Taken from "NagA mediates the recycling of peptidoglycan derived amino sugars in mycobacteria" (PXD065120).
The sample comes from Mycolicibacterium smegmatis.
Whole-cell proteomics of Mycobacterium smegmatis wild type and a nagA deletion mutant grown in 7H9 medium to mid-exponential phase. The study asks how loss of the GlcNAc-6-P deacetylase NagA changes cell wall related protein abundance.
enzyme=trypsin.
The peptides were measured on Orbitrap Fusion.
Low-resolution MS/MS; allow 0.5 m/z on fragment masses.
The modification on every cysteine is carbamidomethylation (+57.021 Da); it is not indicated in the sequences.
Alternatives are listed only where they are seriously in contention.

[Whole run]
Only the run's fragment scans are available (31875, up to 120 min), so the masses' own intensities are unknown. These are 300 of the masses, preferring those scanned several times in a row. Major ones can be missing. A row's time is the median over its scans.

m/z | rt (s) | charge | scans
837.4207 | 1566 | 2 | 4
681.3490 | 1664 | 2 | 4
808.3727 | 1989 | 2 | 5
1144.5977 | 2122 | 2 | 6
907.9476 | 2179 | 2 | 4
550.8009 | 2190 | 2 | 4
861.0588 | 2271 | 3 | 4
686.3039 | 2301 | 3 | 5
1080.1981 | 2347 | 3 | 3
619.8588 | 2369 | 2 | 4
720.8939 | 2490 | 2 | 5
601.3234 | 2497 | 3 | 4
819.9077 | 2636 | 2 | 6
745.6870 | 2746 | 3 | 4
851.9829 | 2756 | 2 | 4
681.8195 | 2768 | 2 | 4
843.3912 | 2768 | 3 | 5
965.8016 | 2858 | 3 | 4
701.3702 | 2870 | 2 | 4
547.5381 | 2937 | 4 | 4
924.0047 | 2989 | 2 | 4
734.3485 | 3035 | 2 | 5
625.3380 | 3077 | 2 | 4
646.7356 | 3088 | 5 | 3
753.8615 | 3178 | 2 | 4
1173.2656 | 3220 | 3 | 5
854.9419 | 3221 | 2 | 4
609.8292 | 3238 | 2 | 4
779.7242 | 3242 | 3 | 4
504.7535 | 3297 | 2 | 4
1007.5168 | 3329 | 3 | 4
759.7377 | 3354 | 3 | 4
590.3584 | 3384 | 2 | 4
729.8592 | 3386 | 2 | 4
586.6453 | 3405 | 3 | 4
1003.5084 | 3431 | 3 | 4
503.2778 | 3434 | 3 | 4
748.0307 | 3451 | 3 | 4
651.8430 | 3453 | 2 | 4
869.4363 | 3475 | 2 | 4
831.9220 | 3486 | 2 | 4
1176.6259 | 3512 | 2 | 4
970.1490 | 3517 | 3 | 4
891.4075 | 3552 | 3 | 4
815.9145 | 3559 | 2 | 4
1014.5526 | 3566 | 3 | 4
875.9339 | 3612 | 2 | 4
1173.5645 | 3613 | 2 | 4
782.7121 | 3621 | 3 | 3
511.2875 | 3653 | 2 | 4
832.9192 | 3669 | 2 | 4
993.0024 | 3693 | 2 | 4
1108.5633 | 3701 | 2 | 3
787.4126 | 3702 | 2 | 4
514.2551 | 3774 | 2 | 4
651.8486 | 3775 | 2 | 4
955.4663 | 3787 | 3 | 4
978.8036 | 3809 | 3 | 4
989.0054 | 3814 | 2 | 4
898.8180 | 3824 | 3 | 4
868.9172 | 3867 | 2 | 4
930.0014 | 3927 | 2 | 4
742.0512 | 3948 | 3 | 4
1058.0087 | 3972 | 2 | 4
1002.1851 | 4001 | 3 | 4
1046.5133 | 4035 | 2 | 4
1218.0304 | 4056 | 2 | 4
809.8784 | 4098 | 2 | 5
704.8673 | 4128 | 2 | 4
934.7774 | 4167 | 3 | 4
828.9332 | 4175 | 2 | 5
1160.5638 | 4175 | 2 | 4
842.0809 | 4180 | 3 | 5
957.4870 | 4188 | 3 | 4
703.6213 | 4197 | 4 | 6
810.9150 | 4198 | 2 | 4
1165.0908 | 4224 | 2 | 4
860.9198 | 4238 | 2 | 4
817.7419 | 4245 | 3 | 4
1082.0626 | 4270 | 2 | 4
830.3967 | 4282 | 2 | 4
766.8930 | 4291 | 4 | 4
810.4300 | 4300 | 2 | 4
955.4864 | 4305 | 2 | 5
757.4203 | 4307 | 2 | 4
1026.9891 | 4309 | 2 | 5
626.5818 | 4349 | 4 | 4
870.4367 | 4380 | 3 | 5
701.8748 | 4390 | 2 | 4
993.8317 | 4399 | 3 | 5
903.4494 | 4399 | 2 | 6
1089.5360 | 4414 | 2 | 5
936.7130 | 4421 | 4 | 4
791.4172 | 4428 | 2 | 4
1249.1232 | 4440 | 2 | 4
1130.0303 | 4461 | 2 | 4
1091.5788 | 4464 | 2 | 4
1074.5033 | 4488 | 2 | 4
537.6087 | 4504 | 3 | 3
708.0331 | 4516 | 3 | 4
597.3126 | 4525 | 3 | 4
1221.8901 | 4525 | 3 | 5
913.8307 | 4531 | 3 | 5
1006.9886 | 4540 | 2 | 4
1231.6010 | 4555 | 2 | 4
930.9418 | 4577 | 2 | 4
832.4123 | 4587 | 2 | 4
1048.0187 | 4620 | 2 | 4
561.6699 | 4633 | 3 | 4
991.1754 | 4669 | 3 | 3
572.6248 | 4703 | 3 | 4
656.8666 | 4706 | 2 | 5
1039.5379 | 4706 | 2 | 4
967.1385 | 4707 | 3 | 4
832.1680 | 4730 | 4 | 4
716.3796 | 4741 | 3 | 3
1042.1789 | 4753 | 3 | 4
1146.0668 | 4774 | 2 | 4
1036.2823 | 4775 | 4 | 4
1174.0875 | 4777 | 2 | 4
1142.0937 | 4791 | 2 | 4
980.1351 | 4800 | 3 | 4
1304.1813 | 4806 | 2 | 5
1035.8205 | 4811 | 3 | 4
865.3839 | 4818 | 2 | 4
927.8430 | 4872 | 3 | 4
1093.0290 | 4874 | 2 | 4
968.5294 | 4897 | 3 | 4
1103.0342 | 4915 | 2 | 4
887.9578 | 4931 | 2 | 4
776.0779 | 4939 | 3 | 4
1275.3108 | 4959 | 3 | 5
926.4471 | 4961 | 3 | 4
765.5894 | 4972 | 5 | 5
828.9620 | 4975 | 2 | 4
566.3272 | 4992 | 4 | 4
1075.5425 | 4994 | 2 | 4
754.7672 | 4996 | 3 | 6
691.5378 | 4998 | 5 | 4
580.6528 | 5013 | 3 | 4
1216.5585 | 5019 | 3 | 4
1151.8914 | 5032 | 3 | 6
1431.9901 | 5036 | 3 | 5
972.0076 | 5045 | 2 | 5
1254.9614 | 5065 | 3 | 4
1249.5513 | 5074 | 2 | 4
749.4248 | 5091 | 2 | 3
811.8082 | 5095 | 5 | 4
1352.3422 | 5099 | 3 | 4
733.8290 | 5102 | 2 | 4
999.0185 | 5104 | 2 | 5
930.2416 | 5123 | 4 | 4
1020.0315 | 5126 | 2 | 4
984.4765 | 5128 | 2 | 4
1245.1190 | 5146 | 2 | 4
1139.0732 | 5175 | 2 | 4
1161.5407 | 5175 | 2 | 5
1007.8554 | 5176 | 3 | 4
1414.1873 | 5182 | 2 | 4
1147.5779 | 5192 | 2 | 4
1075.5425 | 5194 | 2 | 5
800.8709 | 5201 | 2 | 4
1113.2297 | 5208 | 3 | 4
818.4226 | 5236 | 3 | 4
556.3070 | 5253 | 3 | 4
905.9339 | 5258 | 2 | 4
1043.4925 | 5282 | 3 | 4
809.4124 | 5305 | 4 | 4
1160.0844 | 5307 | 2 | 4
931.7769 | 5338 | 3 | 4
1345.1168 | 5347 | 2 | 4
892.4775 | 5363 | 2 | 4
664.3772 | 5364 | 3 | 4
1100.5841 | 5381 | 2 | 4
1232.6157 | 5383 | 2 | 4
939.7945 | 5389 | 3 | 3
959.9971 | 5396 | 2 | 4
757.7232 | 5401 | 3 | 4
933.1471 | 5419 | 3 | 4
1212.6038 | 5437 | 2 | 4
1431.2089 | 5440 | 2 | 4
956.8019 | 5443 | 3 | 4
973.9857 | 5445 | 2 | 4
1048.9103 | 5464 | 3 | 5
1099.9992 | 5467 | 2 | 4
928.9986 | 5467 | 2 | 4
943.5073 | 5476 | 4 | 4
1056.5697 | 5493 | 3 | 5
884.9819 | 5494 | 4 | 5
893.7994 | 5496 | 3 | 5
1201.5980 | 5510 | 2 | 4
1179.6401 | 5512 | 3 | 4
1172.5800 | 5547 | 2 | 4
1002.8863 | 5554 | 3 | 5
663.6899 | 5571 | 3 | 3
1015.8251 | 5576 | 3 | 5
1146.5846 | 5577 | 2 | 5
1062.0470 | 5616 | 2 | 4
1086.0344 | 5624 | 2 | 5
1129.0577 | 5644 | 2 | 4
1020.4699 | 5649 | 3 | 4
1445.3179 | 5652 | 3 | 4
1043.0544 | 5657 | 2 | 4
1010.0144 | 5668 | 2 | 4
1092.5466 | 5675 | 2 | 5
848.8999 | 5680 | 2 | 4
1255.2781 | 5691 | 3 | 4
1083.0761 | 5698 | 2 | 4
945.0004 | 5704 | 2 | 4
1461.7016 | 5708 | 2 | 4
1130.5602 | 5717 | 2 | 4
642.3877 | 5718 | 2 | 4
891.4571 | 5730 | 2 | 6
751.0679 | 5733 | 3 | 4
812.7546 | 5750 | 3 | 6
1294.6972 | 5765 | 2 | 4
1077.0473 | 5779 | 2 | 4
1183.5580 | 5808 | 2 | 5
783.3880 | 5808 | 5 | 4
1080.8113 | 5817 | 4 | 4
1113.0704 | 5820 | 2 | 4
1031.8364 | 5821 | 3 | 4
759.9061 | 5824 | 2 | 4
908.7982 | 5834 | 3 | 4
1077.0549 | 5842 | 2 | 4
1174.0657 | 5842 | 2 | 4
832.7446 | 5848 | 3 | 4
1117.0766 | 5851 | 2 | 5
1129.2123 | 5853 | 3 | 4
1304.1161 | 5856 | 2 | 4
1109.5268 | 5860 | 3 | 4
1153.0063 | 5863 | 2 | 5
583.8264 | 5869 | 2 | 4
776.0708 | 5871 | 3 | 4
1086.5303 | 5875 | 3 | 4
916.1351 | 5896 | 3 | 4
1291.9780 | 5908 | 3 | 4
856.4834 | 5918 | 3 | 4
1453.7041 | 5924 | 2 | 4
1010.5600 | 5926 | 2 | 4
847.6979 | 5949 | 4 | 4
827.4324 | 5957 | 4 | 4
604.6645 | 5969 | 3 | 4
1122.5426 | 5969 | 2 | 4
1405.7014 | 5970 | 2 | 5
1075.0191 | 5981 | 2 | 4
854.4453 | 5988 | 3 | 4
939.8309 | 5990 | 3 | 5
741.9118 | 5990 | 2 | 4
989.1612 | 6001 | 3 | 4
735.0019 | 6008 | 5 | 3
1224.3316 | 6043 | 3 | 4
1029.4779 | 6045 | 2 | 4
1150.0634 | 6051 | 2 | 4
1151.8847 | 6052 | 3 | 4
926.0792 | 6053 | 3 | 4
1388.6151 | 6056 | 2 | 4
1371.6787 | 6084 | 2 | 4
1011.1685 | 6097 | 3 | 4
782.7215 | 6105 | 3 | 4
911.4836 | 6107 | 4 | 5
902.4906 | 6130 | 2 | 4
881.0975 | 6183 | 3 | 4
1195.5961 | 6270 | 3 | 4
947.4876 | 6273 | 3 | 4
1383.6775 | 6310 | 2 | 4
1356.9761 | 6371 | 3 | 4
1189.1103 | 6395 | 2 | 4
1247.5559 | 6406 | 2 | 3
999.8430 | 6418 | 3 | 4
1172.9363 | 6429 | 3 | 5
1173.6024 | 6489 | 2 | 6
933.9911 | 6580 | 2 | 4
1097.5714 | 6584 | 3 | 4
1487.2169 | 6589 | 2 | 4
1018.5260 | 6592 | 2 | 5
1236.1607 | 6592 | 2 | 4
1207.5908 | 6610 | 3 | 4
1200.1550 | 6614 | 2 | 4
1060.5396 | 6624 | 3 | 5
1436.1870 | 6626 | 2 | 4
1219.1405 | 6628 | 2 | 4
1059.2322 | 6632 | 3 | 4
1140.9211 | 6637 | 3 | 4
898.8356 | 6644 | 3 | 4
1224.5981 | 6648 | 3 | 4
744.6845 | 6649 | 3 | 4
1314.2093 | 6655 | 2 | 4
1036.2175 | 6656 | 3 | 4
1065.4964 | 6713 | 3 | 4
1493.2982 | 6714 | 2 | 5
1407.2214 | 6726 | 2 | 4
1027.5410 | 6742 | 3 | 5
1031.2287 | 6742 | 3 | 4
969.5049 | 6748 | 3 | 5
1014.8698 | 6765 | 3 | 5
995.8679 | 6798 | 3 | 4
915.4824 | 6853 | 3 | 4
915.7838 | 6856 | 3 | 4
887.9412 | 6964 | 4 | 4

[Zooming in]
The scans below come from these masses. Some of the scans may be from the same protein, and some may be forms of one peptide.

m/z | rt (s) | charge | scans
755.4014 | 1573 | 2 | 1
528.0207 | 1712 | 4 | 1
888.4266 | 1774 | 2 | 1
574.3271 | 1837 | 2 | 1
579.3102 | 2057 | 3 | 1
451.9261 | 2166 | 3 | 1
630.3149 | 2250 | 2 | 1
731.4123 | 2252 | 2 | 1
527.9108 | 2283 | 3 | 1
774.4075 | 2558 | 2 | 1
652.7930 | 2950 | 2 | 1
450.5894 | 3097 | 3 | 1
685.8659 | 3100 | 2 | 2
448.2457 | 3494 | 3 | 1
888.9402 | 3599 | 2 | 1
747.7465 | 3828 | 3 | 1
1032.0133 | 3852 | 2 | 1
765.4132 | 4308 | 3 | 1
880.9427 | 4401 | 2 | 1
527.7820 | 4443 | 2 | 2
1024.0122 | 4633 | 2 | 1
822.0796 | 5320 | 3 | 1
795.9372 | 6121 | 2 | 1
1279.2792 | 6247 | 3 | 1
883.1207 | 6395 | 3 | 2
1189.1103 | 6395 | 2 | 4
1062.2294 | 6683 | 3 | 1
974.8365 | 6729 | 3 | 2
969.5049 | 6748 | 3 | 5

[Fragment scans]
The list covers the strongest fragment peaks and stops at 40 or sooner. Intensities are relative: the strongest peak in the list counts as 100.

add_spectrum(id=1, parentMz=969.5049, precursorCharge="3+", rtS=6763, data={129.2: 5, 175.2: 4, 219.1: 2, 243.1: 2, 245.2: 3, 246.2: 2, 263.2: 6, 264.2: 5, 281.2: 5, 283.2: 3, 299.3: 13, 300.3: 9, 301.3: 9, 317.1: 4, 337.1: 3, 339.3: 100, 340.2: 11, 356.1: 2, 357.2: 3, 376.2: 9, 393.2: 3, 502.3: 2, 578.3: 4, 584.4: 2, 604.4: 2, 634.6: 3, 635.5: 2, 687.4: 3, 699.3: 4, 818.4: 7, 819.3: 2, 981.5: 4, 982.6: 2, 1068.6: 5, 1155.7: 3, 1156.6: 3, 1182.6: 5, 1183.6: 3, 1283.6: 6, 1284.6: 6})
Call: LGKPEELASMVIELITNSYMNAEVVR [0.99]
Source protein: Short-chain dehydrogenase/reductase SDR (MSMEI_0209, I7F4Z3)
Annotation: {"175.2": "y1", "263.2": "b5++", "281.2": "b3-H2O", "299.3": "b3", "502.3": "y4", "578.3": "b11++", "687.4": "y6", "818.4": "y7", "819.3": "y7 isotope", "981.5": "y8", "1068.6": "y9", "1155.7": "b11", "1182.6": "y10", "1183.6": "y10 isotope", "1283.6": "y11", "1284.6": "y11 isotope"}

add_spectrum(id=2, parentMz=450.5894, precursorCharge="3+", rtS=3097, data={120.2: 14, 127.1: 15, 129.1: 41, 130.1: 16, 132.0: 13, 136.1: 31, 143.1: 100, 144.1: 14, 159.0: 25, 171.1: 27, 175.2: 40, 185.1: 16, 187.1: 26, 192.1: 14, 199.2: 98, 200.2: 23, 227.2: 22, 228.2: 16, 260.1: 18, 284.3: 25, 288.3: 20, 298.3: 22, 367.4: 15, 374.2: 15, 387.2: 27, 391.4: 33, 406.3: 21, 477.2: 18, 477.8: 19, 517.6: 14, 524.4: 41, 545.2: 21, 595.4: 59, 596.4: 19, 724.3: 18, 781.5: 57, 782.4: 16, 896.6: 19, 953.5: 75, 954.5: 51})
Call: ILGLGDGEAHVIR [0.99]
Source protein: Beta-carbonic anhydrase 1 (MSMEI_4858, I7G6I0)
Annotation: {"175.2": "y1", "199.2": "a2", "227.2": "b2", "284.3": "b3", "288.3": "y2", "298.3": "y5++", "387.2": "y3", "391.4": "y7++", "477.2": "y9++", "524.4": "y4", "595.4": "y5", "596.4": "y5 isotope", "724.3": "y6", "781.5": "y7", "782.4": "y7 isotope", "896.6": "y8", "953.5": "y9", "954.5": "y9 isotope"}

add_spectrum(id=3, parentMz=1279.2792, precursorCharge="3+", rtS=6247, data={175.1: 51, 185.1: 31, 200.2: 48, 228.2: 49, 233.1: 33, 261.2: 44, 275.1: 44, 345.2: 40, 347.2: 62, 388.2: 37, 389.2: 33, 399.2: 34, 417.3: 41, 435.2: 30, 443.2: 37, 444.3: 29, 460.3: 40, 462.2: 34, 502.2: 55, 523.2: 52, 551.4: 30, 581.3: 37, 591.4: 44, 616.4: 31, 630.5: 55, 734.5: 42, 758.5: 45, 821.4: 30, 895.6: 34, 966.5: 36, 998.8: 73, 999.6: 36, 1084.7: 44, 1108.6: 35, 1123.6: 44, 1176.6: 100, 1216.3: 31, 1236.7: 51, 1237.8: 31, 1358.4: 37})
Call: SGGPYFDDLAVGQVFDTAPSMTLTEGAAAAHQAVIGDR [0.90]
Source protein: P40 protein (MSMEG_0261, A0QP38)
Annotation: {"175.1": "y1", "347.2": "y3", "460.3": "y4", "462.2": "b5", "630.5": "y6", "758.5": "y7", "821.4": "b8-H2O", "895.6": "y8", "966.5": "y9", "998.8": "y20++", "1084.7": "y22++", "1108.6": "y11", "1176.6": "b23-H2O++", "1236.7": "y13", "1237.8": "y13 isotope"}

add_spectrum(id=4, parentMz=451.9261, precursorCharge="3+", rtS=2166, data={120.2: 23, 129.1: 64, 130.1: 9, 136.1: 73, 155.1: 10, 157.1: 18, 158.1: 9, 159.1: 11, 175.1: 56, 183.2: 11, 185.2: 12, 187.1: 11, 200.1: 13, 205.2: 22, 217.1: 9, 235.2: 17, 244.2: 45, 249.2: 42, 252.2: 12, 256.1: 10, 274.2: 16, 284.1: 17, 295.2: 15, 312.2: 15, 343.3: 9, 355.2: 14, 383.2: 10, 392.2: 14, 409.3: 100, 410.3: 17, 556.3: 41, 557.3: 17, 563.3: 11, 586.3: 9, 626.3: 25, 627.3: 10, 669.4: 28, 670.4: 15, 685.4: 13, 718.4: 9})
Call: AKLGESVLFPHR [0.99]
Source protein: Short-chain dehydrogenase/reductase SDR (MSMEI_0209, I7F4Z3)
Annotation: {"120.2": "immonium F", "157.1": "y1-H2O or b3++", "175.1": "y1", "183.2": "b2-NH3", "200.1": "b2", "205.2": "y3++", "295.2": "b3-H2O or y2-NH3", "312.2": "y2", "343.3": "b7++", "392.2": "y3-NH3", "409.3": "y3", "410.3": "y3 isotope", "556.3": "y4", "557.3": "y4 isotope", "586.3": "b6", "669.4": "y5", "670.4": "y5 isotope", "685.4": "b7"}

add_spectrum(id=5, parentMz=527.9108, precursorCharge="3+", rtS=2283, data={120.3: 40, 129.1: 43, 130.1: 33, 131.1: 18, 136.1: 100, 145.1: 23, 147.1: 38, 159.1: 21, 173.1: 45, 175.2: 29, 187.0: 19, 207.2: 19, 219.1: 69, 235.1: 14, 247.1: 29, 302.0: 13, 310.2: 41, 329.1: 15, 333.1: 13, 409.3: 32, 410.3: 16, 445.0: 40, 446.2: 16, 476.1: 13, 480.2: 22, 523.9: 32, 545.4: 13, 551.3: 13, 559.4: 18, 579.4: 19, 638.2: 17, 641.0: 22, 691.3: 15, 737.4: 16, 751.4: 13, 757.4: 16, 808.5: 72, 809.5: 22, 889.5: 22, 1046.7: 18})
Call: DGEYASAHNLDVYK [0.99]
Source protein: Short-chain dehydrogenase/reductase SDR (MSMEI_0209, I7F4Z3)
Annotation: {"129.1": "y1-H2O", "136.1": "immonium Y", "145.1": "a2", "147.1": "y1", "173.1": "b2", "302.0": "b3", "310.2": "y2", "409.3": "y3", "445.0": "y7++", "480.2": "y8++", "523.9": "y9++", "559.4": "y10++", "641.0": "y11++", "751.4": "y6", "1046.7": "y9"}

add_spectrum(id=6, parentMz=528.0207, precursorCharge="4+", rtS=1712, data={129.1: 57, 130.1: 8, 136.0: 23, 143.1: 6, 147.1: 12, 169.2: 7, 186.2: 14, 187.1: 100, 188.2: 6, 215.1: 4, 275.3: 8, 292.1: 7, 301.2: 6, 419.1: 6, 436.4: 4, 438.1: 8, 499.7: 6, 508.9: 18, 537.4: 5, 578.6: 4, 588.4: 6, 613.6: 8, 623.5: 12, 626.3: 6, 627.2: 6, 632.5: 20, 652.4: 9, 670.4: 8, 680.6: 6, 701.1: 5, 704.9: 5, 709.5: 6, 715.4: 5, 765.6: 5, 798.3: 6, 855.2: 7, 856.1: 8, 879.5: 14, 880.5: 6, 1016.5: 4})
Call: TIGKDGEYASAHNLDVYKK [0.99]
Source protein: Short-chain dehydrogenase/reductase SDR (MSMEI_0209, I7F4Z3)
Annotation: {"129.1": "y1-H2O", "136.0": "immonium Y", "147.1": "y1", "187.1": "a2", "215.1": "b2", "275.3": "y2", "508.9": "y8++", "537.4": "y4", "623.5": "y11++", "632.5": "y17+++", "652.4": "y5", "670.4": "y18+++", "704.9": "y12++", "765.6": "y6", "879.5": "y7", "880.5": "y7 isotope", "1016.5": "y8"}

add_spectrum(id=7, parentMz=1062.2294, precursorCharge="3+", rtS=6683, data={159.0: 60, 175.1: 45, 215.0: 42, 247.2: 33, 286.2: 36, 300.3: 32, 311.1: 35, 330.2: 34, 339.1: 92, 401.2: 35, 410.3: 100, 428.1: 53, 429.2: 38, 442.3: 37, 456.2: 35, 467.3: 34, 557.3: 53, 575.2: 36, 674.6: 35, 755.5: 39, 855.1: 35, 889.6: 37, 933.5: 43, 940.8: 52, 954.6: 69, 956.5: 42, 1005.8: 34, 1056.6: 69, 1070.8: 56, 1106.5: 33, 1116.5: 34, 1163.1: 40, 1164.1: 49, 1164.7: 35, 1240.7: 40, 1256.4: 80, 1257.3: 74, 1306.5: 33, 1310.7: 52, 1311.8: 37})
Call: ELGGAFVSVDVTETDQIIAAVDKAAELGPLR [0.90]
Source protein: Short-chain dehydrogenase/reductase SDR (MSMEI_0209, I7F4Z3)
Annotation: {"175.1": "y1", "300.3": "b3", "339.1": "b4-H2O", "410.3": "b5-H2O", "428.1": "b5", "442.3": "y4", "557.3": "b6-H2O", "575.2": "b6", "755.5": "y7", "954.6": "y9", "1005.8": "y19++", "1116.5": "b22++", "1163.1": "y22++", "1256.4": "y24++", "1310.7": "y13", "1311.8": "y13 isotope"}

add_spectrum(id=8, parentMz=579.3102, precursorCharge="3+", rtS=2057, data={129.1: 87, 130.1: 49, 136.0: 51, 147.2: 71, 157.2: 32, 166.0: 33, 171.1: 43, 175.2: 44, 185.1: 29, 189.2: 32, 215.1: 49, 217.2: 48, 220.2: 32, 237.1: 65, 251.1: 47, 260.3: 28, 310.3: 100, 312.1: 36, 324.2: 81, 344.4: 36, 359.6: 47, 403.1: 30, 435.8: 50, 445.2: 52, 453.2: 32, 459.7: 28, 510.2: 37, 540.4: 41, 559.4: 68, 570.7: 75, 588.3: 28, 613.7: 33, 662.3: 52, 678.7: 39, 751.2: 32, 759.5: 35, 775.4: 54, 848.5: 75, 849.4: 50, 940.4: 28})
Call: VHICHASTAGTVELLK [0.99]
Source protein: Dihydroorotase (pyrC, I7GAC5)
Annotation: {"129.1": "y1-H2O", "147.2": "y1", "237.1": "b2", "260.3": "y2", "324.2": "b5++", "359.6": "b6++", "510.2": "b4 or y10++", "613.7": "y12++", "759.5": "y7"}

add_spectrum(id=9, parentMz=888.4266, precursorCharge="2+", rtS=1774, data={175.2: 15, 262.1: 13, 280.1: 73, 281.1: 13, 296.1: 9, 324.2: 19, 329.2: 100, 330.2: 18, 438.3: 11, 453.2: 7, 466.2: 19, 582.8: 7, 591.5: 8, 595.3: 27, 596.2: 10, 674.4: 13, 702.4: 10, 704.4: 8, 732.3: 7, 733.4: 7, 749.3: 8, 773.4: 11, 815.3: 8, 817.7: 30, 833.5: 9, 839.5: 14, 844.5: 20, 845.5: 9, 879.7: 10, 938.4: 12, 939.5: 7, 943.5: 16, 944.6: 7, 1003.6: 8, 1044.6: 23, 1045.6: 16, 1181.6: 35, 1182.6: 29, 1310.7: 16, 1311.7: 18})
Call: AAHWEHTVAVTEDGPR [0.99]
Source protein: Methionine aminopeptidase (map-1, I7FYA7)
Annotation: {"175.2": "y1", "262.1": "b3-H2O", "280.1": "b3", "329.2": "y3", "438.3": "a4", "466.2": "b4", "591.5": "y11++", "595.3": "b5", "596.2": "b5 isotope", "674.4": "y6", "704.4": "a6", "732.3": "b6", "749.3": "y13++", "773.4": "y7", "815.3": "b7-H2O", "817.7": "y14++", "833.5": "b7", "844.5": "y8", "845.5": "y8 isotope", "879.7": "p-H2O++", "943.5": "y9", "944.6": "y9 isotope", "1003.6": "b9", "1044.6": "y10", "1045.6": "y10 isotope", "1181.6": "y11", "1182.6": "y11 isotope", "1310.7": "y12"}

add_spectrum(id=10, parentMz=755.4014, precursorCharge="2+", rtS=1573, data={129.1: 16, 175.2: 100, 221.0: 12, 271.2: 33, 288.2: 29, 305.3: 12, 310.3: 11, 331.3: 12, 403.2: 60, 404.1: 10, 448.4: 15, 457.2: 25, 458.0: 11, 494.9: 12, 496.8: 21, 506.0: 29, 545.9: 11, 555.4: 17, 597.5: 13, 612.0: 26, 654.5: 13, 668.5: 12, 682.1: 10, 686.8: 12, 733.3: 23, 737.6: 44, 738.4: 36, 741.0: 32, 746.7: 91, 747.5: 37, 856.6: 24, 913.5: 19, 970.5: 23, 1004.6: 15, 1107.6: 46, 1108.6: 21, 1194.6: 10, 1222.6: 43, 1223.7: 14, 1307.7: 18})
Call: MRDHNSTAPVLIR [0.99]
Source protein: Dihydroorotase (pyrC, I7GAC5)
Annotation: {"175.2": "y1", "271.2": "b2-NH3 or y2-NH3", "288.2": "b2 or y2", "403.2": "b3", "404.1": "b3 isotope", "457.2": "b8++", "506.0": "b9++", "555.4": "b10++", "597.5": "y5", "612.0": "y11++ or b11++", "654.5": "b5", "668.5": "y6", "746.7": "p-H2O++", "856.6": "y8", "913.5": "b8", "970.5": "y9", "1107.6": "y10", "1108.6": "y10 isotope", "1194.6": "a11", "1222.6": "y11", "1223.7": "y11 isotope", "1307.7": "a12"}

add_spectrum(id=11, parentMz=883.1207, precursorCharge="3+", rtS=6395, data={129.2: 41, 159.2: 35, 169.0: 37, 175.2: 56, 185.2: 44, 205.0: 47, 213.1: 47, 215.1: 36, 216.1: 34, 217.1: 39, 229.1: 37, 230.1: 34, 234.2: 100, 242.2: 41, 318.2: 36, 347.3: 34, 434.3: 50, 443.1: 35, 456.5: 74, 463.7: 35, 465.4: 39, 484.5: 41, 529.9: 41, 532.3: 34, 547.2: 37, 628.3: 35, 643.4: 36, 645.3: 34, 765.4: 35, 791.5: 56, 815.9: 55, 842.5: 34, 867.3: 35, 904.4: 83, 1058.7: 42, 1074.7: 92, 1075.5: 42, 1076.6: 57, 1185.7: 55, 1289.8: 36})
Call: APDFTIDSTQIAGGAQGLLDEISISK [0.90]
Source protein: UPF0409 lipoprotein (MSMEI_5270, I7FS93)
Annotation: {"129.2": "y1-H2O", "169.0": "b2", "234.2": "y2", "347.3": "y3", "434.3": "y4", "532.3": "b5", "547.2": "y5", "645.3": "b6", "791.5": "y7", "815.9": "b17++", "904.4": "y8", "1058.7": "y21++", "1074.7": "y10", "1075.5": "y10 isotope", "1076.6": "b10"}

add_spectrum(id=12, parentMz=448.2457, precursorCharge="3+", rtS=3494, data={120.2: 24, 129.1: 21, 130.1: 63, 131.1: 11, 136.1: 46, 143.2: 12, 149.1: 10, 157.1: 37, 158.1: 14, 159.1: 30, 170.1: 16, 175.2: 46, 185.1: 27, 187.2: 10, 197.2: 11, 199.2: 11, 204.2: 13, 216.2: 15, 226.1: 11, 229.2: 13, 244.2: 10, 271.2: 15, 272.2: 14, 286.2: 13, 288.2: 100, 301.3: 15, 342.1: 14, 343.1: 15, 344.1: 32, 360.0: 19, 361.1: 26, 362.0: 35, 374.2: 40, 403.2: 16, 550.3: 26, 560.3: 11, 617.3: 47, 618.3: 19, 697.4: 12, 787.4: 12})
Call: ALVNSAGIGWAQR [0.99]
Source protein: Short-chain dehydrogenase/reductase SDR (MSMEI_0209, I7F4Z3)
Annotation: {"157.1": "a2 or y1-H2O", "159.1": "immonium W", "175.2": "y1", "185.1": "b2", "286.2": "y2-NH3", "374.2": "y3", "560.3": "y4", "617.3": "y5", "618.3": "y5 isotope", "787.4": "y7"}

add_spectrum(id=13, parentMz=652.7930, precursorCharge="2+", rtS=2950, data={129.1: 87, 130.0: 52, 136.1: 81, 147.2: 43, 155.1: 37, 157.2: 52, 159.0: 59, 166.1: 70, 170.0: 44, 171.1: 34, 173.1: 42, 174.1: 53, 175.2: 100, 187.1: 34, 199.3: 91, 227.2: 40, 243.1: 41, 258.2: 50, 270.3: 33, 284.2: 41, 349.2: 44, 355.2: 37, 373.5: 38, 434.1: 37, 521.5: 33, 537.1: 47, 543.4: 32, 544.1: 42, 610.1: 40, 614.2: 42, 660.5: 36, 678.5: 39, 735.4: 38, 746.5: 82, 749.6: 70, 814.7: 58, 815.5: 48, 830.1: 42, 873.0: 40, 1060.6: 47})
Call: M[+15.9949]PAADDDGVELR [0.30]
Source protein: Uncharacterized protein (MSMEG_5665, A0R410), if the peptide is right
Annotation: {"157.2": "y1-H2O", "175.2": "y1", "227.2": "b2-H2O", "270.3": "y2-H2O", "1060.6": "y10"}

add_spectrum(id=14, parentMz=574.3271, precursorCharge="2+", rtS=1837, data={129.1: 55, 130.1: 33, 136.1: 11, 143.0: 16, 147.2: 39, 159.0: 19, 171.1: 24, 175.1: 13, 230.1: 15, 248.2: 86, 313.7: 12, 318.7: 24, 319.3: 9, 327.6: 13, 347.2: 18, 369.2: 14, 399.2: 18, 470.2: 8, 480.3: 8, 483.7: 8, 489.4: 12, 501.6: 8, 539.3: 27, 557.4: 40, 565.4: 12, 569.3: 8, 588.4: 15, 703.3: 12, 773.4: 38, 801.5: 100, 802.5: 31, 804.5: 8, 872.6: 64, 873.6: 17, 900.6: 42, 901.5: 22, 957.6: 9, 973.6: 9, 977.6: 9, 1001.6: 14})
Call: RIEASPFVTK [0.99]
Source protein: Beta-carbonic anhydrase 1 (MSMEI_4858, I7G6I0)
Annotation: {"129.1": "a1", "147.2": "y1", "248.2": "y2", "347.2": "y3", "399.2": "b3", "470.2": "b4", "501.6": "b9++", "539.3": "b5-H2O", "557.4": "b5", "565.4": "p-H2O++", "801.5": "b7", "802.5": "b7 isotope", "900.6": "b8", "901.5": "b8 isotope", "973.6": "y9-H2O or a9", "1001.6": "b9"}

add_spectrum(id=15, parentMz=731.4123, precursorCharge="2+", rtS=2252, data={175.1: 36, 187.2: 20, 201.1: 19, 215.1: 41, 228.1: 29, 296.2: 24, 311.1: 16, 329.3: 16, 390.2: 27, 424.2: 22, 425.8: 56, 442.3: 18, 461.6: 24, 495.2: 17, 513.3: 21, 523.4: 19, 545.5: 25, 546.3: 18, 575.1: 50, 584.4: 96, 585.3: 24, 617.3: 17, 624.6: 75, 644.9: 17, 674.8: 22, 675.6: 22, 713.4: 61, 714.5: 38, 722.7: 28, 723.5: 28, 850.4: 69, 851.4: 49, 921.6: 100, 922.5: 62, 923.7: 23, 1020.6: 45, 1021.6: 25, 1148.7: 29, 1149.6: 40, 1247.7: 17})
Call: LTVGAVAHEGPIAAR [0.99]
Source protein: Dihydroorotase (pyrC, I7GAC5)
Annotation: {"175.1": "y1", "187.2": "a2", "215.1": "b2", "228.1": "y2-H2O", "296.2": "b3-H2O", "424.2": "b5-H2O", "425.8": "y8++", "442.3": "b5", "461.6": "y9++", "513.3": "a6", "523.4": "b6-H2O", "575.1": "y12++", "584.4": "y6", "585.3": "y6 isotope", "624.6": "y13++", "674.8": "y14++", "713.4": "y7", "722.7": "p-H2O++", "850.4": "y8", "851.4": "y8 isotope", "921.6": "y9", "922.5": "y9 isotope", "1020.6": "y10", "1021.6": "y10 isotope", "1148.7": "y12", "1247.7": "y13"}

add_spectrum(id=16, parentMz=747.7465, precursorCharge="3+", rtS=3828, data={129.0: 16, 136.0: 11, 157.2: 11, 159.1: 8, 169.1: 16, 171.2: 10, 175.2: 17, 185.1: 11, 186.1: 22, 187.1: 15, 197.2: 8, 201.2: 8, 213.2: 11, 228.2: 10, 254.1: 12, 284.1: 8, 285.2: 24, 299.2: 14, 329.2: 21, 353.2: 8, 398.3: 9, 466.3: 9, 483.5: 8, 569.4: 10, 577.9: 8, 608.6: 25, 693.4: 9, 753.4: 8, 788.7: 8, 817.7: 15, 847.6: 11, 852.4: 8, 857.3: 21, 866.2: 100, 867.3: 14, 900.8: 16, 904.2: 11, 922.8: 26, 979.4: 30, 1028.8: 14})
Call: GQVLLPGFVDLHTHLREPGR [0.90]
Source protein: Dihydroorotase (pyrC, I7GAC5)
Annotation: {"157.2": "y1-H2O", "169.1": "b2-NH3", "175.2": "y1", "186.1": "b2", "285.2": "b3", "329.2": "y3", "398.3": "b4", "483.5": "y8++", "577.9": "y15+++", "608.6": "y10++ or b6", "817.7": "y14++", "866.2": "y15++", "922.8": "y16++", "979.4": "y17++", "1028.8": "y18++"}

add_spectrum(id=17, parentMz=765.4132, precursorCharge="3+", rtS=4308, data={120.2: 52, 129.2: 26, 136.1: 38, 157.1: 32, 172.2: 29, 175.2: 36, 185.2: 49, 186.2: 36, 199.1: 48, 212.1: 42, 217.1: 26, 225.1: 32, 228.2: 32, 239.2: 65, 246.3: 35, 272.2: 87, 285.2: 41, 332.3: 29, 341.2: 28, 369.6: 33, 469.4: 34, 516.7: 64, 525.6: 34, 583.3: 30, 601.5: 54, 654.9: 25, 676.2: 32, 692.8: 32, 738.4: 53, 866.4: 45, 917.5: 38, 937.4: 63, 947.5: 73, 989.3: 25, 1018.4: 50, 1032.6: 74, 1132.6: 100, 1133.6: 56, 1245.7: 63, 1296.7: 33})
Call: RALEYATGLGVLIAQHAEEPR [0.99]
Source protein: Dihydroorotase (pyrC, I7GAC5)
Annotation: {"129.2": "a1", "136.1": "immonium Y", "157.1": "y1-H2O", "175.2": "y1", "228.2": "b2", "272.2": "y2", "341.2": "b3", "469.4": "y8++", "516.7": "b10++", "601.5": "y5", "738.4": "y6", "866.4": "y7", "937.4": "y8", "947.5": "b18++", "1032.6": "b10"}

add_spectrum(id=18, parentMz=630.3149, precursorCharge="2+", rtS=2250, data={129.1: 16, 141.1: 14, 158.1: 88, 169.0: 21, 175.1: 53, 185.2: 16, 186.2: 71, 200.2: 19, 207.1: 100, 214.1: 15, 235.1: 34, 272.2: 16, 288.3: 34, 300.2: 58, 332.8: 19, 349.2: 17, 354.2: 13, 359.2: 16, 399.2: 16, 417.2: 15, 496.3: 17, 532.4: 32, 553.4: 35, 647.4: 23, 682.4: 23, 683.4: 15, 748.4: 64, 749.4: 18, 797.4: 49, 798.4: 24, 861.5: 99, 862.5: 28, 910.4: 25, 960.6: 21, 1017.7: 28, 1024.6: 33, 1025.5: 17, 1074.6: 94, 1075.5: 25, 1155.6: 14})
Call: NAGGVITDDEIR [0.99]
Source protein: Beta-carbonic anhydrase 1 (MSMEI_4858, I7G6I0)
Annotation: {"158.1": "a2", "169.0": "b2-NH3", "175.1": "y1", "186.2": "b2", "272.2": "a4", "288.3": "y2", "300.2": "b4", "399.2": "b5", "417.2": "y3", "532.4": "y4", "647.4": "y5", "748.4": "y6", "749.4": "y6 isotope", "861.5": "y7", "862.5": "y7 isotope", "960.6": "y8", "1017.7": "y9", "1074.6": "y10", "1075.5": "y10 isotope"}

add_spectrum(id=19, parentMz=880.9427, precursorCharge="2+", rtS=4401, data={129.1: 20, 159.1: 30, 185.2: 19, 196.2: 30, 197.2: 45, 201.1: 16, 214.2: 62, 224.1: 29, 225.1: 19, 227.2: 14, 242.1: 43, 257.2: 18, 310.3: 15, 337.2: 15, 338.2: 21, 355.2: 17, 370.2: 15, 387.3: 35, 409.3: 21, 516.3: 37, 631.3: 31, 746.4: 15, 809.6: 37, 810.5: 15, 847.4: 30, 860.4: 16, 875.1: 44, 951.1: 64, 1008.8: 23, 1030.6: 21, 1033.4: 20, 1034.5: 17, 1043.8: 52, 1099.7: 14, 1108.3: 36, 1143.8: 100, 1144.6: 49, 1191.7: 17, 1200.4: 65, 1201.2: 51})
Call: GAQLTEMGLMAAGAGQVR [0.90]
Source protein: Dihydroorotase (pyrC, I7GAC5)
Annotation: {"129.1": "b2", "257.2": "b3", "370.2": "b4", "860.4": "y9", "1030.6": "y11"}

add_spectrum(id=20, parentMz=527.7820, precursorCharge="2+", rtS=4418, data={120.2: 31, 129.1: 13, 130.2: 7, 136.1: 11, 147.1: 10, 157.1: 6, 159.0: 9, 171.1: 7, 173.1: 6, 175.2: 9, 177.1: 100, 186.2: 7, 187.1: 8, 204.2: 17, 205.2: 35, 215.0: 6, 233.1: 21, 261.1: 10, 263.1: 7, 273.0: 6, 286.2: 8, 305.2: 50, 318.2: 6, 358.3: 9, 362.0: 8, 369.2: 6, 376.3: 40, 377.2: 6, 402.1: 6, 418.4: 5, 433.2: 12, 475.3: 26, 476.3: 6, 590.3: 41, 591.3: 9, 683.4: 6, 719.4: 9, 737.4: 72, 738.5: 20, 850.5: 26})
Call: GFIFDVATGK [0.99]
Source protein: Beta-carbonic anhydrase 1 (MSMEI_4858, I7G6I0)
Annotation: {"120.2": "immonium F", "129.1": "y1-H2O", "147.1": "y1", "177.1": "a2", "186.2": "y2-H2O", "187.1": "b2-H2O or y2-NH3", "204.2": "y2", "205.2": "b2", "305.2": "y3", "318.2": "b3", "358.3": "y4-H2O", "369.2": "y7++", "376.3": "y4", "377.2": "y4 isotope", "475.3": "y5", "476.3": "y5 isotope", "590.3": "y6", "591.3": "y6 isotope", "719.4": "y7-H2O", "737.4": "y7", "738.5": "y7 isotope", "850.5": "y8"}

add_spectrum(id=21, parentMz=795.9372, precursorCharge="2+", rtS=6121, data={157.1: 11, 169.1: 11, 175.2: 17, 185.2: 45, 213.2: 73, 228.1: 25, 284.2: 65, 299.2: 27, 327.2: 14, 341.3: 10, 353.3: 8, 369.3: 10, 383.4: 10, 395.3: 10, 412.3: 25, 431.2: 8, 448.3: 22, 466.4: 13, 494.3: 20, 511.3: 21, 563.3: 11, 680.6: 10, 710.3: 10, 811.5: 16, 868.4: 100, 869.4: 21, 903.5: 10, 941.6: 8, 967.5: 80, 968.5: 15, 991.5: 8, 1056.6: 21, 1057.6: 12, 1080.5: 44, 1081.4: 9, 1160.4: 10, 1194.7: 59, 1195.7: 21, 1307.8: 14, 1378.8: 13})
Call: VLAINLVGTFDCIR [0.99]
Source protein: Short-chain dehydrogenase/reductase SDR (MSMEI_0209, I7F4Z3)
Annotation: {"157.1": "y1-H2O", "175.2": "y1", "185.2": "a2", "213.2": "b2", "284.2": "b3", "369.3": "a4", "431.2": "y3-NH3", "448.3": "y3", "494.3": "b5-NH3", "511.3": "b5", "563.3": "y4", "710.3": "y5", "811.5": "y6", "868.4": "y7", "869.4": "y7 isotope", "967.5": "y8", "968.5": "y8 isotope", "1080.5": "y9", "1081.4": "y9 isotope", "1194.7": "y10", "1195.7": "y10 isotope", "1307.8": "y11", "1378.8": "y12"}

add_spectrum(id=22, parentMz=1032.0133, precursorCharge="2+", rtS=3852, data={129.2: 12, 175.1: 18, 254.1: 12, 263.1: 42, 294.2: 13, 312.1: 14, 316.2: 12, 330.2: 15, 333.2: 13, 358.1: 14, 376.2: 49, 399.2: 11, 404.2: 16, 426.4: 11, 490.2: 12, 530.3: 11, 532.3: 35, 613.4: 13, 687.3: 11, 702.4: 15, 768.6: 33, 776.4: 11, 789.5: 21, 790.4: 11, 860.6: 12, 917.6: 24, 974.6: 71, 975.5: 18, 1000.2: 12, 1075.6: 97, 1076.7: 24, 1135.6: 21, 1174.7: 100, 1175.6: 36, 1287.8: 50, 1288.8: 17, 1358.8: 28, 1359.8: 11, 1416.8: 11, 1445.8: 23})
Call: M[+15.9949]DINGASAIVTGGASGIGAASAR [0.99]
Source protein: Short-chain dehydrogenase/reductase SDR (MSMEI_0209, I7F4Z3)
Annotation: {"175.1": "y1", "263.1": "b2", "316.2": "y3-NH3", "333.2": "y3", "358.1": "b3-H2O", "376.2": "b3", "404.2": "y4", "490.2": "b4", "530.3": "b5-NH3", "532.3": "y6", "687.3": "b7-H2O", "702.4": "y8", "776.4": "b8", "789.5": "y9", "790.4": "y9 isotope", "860.6": "y10", "917.6": "y11", "974.6": "y12", "975.5": "y12 isotope", "1075.6": "y13", "1076.7": "y13 isotope", "1174.7": "y14", "1175.6": "y14 isotope", "1287.8": "y15", "1288.8": "y15 isotope", "1358.8": "y16", "1359.8": "y16 isotope", "1445.8": "y17"}

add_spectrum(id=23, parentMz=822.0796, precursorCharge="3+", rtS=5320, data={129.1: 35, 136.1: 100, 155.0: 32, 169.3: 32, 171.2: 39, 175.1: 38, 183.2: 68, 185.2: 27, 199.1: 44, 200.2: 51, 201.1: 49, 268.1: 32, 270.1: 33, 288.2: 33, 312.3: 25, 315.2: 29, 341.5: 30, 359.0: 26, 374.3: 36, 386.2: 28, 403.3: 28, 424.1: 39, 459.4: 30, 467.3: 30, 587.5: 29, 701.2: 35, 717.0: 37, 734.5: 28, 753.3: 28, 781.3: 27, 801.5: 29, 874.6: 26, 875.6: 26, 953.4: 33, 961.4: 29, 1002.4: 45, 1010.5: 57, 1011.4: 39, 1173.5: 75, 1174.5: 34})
Call: VNTVAPGLIDTPIYGEGEGSEAFK [0.60]
Source protein: Short-chain dehydrogenase/reductase SDR (MSMEI_0209, I7F4Z3), if the peptide is right
Annotation: {"129.1": "y1-H2O", "136.1": "immonium Y", "183.2": "y3++", "315.2": "b3", "386.2": "a4", "467.3": "b5-H2O", "587.5": "y11++", "734.5": "b8-H2O or y14-NH3++", "953.4": "y9", "1010.5": "y10", "1011.4": "y10 isotope", "1173.5": "y11", "1174.5": "y11 isotope"}

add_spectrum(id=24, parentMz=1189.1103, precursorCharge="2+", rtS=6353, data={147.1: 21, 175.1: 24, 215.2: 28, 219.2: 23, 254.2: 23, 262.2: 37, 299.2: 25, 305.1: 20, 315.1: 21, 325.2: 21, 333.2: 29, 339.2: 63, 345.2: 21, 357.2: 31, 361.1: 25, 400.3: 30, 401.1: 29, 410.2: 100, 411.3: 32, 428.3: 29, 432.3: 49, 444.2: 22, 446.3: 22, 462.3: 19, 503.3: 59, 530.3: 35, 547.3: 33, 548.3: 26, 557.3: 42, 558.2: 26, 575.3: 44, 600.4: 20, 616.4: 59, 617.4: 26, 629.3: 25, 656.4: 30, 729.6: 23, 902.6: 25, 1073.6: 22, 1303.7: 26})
Relative to scan 7, this peptide measures about 807.46 Da lighter. The peaks in common include scan 7's b5 and b6. Shifted by that mass: that scan's y9 to 147.1 (y1 here), y13 to 503.3 (y5 here).
Call: ELGGAFVSVDVTETDQIIAAVDK [0.99]
Source protein: Short-chain dehydrogenase/reductase SDR (MSMEI_0209, I7F4Z3)
Annotation: {"147.1": "y1", "215.2": "a2", "262.2": "y2", "339.2": "b4-H2O", "357.2": "b4", "361.1": "y3", "400.3": "a5", "410.2": "b5-H2O", "411.3": "b5-H2O isotope", "428.3": "b5", "432.3": "y4", "503.3": "y5", "547.3": "a6", "557.3": "b6-H2O", "575.3": "b6", "616.4": "y6", "617.4": "y6 isotope", "656.4": "b7-H2O", "729.6": "y7", "1073.6": "y10", "1303.7": "y12"}

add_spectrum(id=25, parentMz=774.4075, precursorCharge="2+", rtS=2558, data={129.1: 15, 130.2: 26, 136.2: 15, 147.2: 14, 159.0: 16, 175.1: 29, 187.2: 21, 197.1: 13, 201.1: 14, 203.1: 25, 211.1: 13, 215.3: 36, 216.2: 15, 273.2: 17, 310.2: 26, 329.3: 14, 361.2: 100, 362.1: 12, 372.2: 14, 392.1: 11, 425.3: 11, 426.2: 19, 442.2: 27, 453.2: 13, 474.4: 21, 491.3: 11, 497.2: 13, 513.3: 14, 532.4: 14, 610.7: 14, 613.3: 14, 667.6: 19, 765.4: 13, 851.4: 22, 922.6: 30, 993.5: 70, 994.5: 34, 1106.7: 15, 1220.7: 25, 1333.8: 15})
Call: LTLNIAATHHDWR [0.99]
Source protein: P40 protein (MSMEG_0261, A0QP38)
Annotation: {"159.0": "immonium W", "175.1": "y1", "187.2": "a2", "197.1": "b2-H2O", "215.3": "b2", "310.2": "b3-H2O", "361.2": "y2", "362.1": "y2 isotope", "425.3": "b4-NH3", "426.2": "y6++", "442.2": "b4", "497.2": "y8++", "613.3": "y4", "667.6": "y11++", "765.4": "p-H2O++", "851.4": "y6", "922.6": "y7", "993.5": "y8", "994.5": "y8 isotope", "1106.7": "y9", "1220.7": "y10", "1333.8": "y11"}

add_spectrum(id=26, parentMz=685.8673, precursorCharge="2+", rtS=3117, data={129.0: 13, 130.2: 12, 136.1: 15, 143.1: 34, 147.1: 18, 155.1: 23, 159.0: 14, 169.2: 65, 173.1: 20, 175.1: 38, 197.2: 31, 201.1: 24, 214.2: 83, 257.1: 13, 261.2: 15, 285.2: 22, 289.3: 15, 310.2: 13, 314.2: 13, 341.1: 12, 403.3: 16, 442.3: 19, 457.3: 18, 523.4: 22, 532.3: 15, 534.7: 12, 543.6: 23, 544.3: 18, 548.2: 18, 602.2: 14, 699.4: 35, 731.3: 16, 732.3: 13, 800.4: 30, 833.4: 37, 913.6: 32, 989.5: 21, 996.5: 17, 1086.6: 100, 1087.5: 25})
Call: AAAAPGVSTLELDR [0.99]
Source protein: Methionine aminopeptidase (map-1, I7FYA7)
Annotation: {"143.1": "b2", "175.1": "y1", "214.2": "b3", "257.1": "a4", "285.2": "b4", "403.3": "y3", "532.3": "y4", "544.3": "y10++", "833.4": "y7", "989.5": "y9", "1086.6": "y10", "1087.5": "y10 isotope"}

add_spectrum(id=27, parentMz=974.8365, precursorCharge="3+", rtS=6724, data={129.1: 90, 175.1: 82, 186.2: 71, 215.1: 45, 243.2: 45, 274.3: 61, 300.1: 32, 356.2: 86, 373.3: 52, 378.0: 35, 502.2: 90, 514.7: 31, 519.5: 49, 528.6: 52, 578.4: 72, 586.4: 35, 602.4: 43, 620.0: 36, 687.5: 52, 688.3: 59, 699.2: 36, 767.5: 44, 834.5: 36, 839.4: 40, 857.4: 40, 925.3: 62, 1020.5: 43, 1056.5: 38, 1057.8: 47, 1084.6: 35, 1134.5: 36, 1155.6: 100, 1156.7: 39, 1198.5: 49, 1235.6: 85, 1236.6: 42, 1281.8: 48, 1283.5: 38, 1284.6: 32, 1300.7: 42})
Relative to scan 1, the neutral mass is about 15.99 Da heavier. The peaks in common include that scan's b11, b11++, y1, y4 and y6. Moved by the same mass: scan 1's y7 to 834.5, y9 to 1084.6, y10 to 1198.5.
Call: LGKPEELASMVIELITNSYM[+15.9949]NAEVVR [0.99]
Source protein: Short-chain dehydrogenase/reductase SDR (MSMEI_0209, I7F4Z3)
Annotation: {"175.1": "y1", "274.3": "y2", "373.3": "y3", "502.2": "y4", "578.4": "b11++", "687.5": "y6", "699.2": "b13++", "767.5": "b7", "834.5": "y7", "1056.5": "b10", "1084.6": "y9", "1155.6": "b11", "1156.7": "b11 isotope", "1198.5": "y10"}

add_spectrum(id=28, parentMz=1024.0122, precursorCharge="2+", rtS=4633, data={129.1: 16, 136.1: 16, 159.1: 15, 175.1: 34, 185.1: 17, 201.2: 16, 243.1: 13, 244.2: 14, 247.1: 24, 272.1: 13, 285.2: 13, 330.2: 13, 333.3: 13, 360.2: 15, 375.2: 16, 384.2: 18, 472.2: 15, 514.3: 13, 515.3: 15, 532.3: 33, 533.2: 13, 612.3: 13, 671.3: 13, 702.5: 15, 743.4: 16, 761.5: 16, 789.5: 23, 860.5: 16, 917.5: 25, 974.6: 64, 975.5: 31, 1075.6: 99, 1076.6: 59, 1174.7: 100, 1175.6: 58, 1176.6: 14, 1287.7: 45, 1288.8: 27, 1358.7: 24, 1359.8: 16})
Relative to scan 22, this peptide measures about 16.00 Da lighter. The peaks in common include that scan's y9, y10, y11, y12, y13, y14, y15 and y16. Shifted by that mass: that scan's b2 to 247.1, b3 to 360.2.
Call: MDINGASAIVTGGASGIGAASAR [0.99]
Source protein: Short-chain dehydrogenase/reductase SDR (MSMEI_0209, I7F4Z3)
Annotation: {"175.1": "y1", "247.1": "b2", "333.3": "y3", "360.2": "b3", "514.3": "b5-NH3 or y6-H2O", "515.3": "y6-NH3", "532.3": "y6", "533.2": "y6 isotope", "671.3": "b7-H2O", "702.5": "y8", "743.4": "b8-NH3", "789.5": "y9", "860.5": "y10", "917.5": "y11", "974.6": "y12", "975.5": "y12 isotope", "1075.6": "y13", "1076.6": "y13 isotope", "1174.7": "y14", "1175.6": "y14 isotope", "1287.7": "y15", "1288.8": "y15 isotope", "1358.7": "y16", "1359.8": "y16 isotope"}

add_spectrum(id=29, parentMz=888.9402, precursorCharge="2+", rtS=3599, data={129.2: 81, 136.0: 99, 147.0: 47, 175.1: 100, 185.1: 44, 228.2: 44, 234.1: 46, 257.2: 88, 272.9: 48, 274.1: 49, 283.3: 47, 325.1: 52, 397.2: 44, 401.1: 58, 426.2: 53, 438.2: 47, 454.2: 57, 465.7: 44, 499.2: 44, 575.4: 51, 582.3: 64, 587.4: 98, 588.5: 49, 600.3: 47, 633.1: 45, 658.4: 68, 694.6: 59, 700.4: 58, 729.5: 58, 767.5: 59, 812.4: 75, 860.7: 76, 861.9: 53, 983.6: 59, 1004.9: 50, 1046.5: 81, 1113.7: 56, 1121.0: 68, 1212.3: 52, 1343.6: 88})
Compared with scan 19, this peptide measures about 16.00 Da heavier. Recurring here: that scan's b2 and b3. Shifted by that mass: scan 19's y11 to 1046.5.
Call: GAQLTEMGLM[+15.9949]AAGAGQVR [0.75]; or GAQLTEM[+15.9949]GLMAAGAGQVR [0.20]
Same sequence; the site is what is uncertain.
Source protein: Dihydroorotase (pyrC, I7GAC5)
Annotation, assuming the first: {"129.2": "b2", "175.1": "y1", "257.2": "b3", "274.1": "y2", "454.2": "b5-NH3", "582.3": "b6-H2O", "587.4": "y6", "588.5": "y6 isotope", "600.3": "b6", "658.4": "y7", "729.5": "y8", "860.7": "y17++", "1046.5": "y11"}

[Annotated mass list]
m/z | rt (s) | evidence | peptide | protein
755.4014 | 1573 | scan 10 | MRDHNSTAPVLIR | pyrC
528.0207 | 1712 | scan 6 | TIGKDGEYASAHNLDVYKK | Short-chain dehydrogenase/reductase SDR (I7F4Z3)
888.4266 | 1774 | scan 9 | AAHWEHTVAVTEDGPR | map-1
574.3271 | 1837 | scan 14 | RIEASPFVTK | Beta-carbonic anhydrase 1 (I7G6I0)
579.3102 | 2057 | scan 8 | VHICHASTAGTVELLK | pyrC
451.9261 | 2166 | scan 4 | AKLGESVLFPHR | Short-chain dehydrogenase/reductase SDR (I7F4Z3)
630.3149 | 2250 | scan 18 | NAGGVITDDEIR | Beta-carbonic anhydrase 1 (I7G6I0)
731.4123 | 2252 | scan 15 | LTVGAVAHEGPIAAR | pyrC
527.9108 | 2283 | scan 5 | DGEYASAHNLDVYK | Short-chain dehydrogenase/reductase SDR (I7F4Z3)
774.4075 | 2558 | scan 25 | LTLNIAATHHDWR | P40 protein (A0QP38)
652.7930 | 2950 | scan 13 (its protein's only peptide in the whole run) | M[+15.9949]PAADDDGVELR (only a guess) | Uncharacterized protein (A0R410), if the peptide is right (rests on one peptide)
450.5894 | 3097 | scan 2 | ILGLGDGEAHVIR | Beta-carbonic anhydrase 1 (I7G6I0)
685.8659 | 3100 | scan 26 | AAAAPGVSTLELDR | map-1
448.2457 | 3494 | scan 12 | ALVNSAGIGWAQR | Short-chain dehydrogenase/reductase SDR (I7F4Z3)
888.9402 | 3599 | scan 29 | GAQLTEMGLM[+15.9949]AAGAGQVR (site uncertain) | pyrC
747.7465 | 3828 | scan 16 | GQVLLPGFVDLHTHLREPGR | pyrC
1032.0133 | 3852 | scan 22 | M[+15.9949]DINGASAIVTGGASGIGAASAR | Short-chain dehydrogenase/reductase SDR (I7F4Z3)
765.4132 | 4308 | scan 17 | RALEYATGLGVLIAQHAEEPR | pyrC
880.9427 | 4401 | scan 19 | GAQLTEMGLMAAGAGQVR | pyrC
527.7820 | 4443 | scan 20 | GFIFDVATGK | Beta-carbonic anhydrase 1 (I7G6I0)
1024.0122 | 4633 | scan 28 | MDINGASAIVTGGASGIGAASAR | Short-chain dehydrogenase/reductase SDR (I7F4Z3)
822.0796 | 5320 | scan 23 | VNTVAPGLIDTPIYGEGEGSEAFK (uncertain) | Short-chain dehydrogenase/reductase SDR (I7F4Z3), if the peptide is right
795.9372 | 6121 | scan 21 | VLAINLVGTFDCIR | Short-chain dehydrogenase/reductase SDR (I7F4Z3)
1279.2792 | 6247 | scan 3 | SGGPYFDDLAVGQVFDTAPSMTLTEGAAAAHQAVIGDR | P40 protein (A0QP38)
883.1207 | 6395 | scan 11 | APDFTIDSTQIAGGAQGLLDEISISK | UPF0409 lipoprotein (I7FS93)
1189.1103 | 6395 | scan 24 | ELGGAFVSVDVTETDQIIAAVDK | Short-chain dehydrogenase/reductase SDR (I7F4Z3)
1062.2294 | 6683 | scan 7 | ELGGAFVSVDVTETDQIIAAVDKAAELGPLR | Short-chain dehydrogenase/reductase SDR (I7F4Z3)
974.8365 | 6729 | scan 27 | LGKPEELASMVIELITNSYM[+15.9949]NAEVVR | Short-chain dehydrogenase/reductase SDR (I7F4Z3)
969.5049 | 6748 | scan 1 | LGKPEELASMVIELITNSYMNAEVVR | Short-chain dehydrogenase/reductase SDR (I7F4Z3)

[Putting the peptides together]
- Scans 1, 4, 5, 6, 7, 12, 21, 22, 24, 27 and 28: 9 peptides of Short-chain dehydrogenase/reductase SDR (MSMEI_0209, I7F4Z3). These scans cover residues 1-23, 48-124 and 211-248 of its 258 residues. Scan 23 may belong here too.
- Scans 2, 14, 18 and 20: 4 peptides of Beta-carbonic anhydrase 1 (MSMEI_4858, I7G6I0). These scans cover residues 45-69, 133-142 and 148-157 of its 163 residues.
- Scans 3 and 25: 2 peptides of P40 protein (MSMEG_0261, A0QP38). These scans cover residues 8-45 and 226-238 of its 330 residues.
- Scans 8, 10, 15, 16, 17, 19 and 29: 6 peptides of Dihydroorotase (pyrC, I7GAC5). These scans cover residues 1-13, 53-72, 136-153, 170-205 and 234-249 of its 444 residues.
- Scans 9 and 26: 2 peptides of Methionine aminopeptidase (map-1, I7FYA7). These scans cover residues 40-53 and 246-261 of its 265 residues.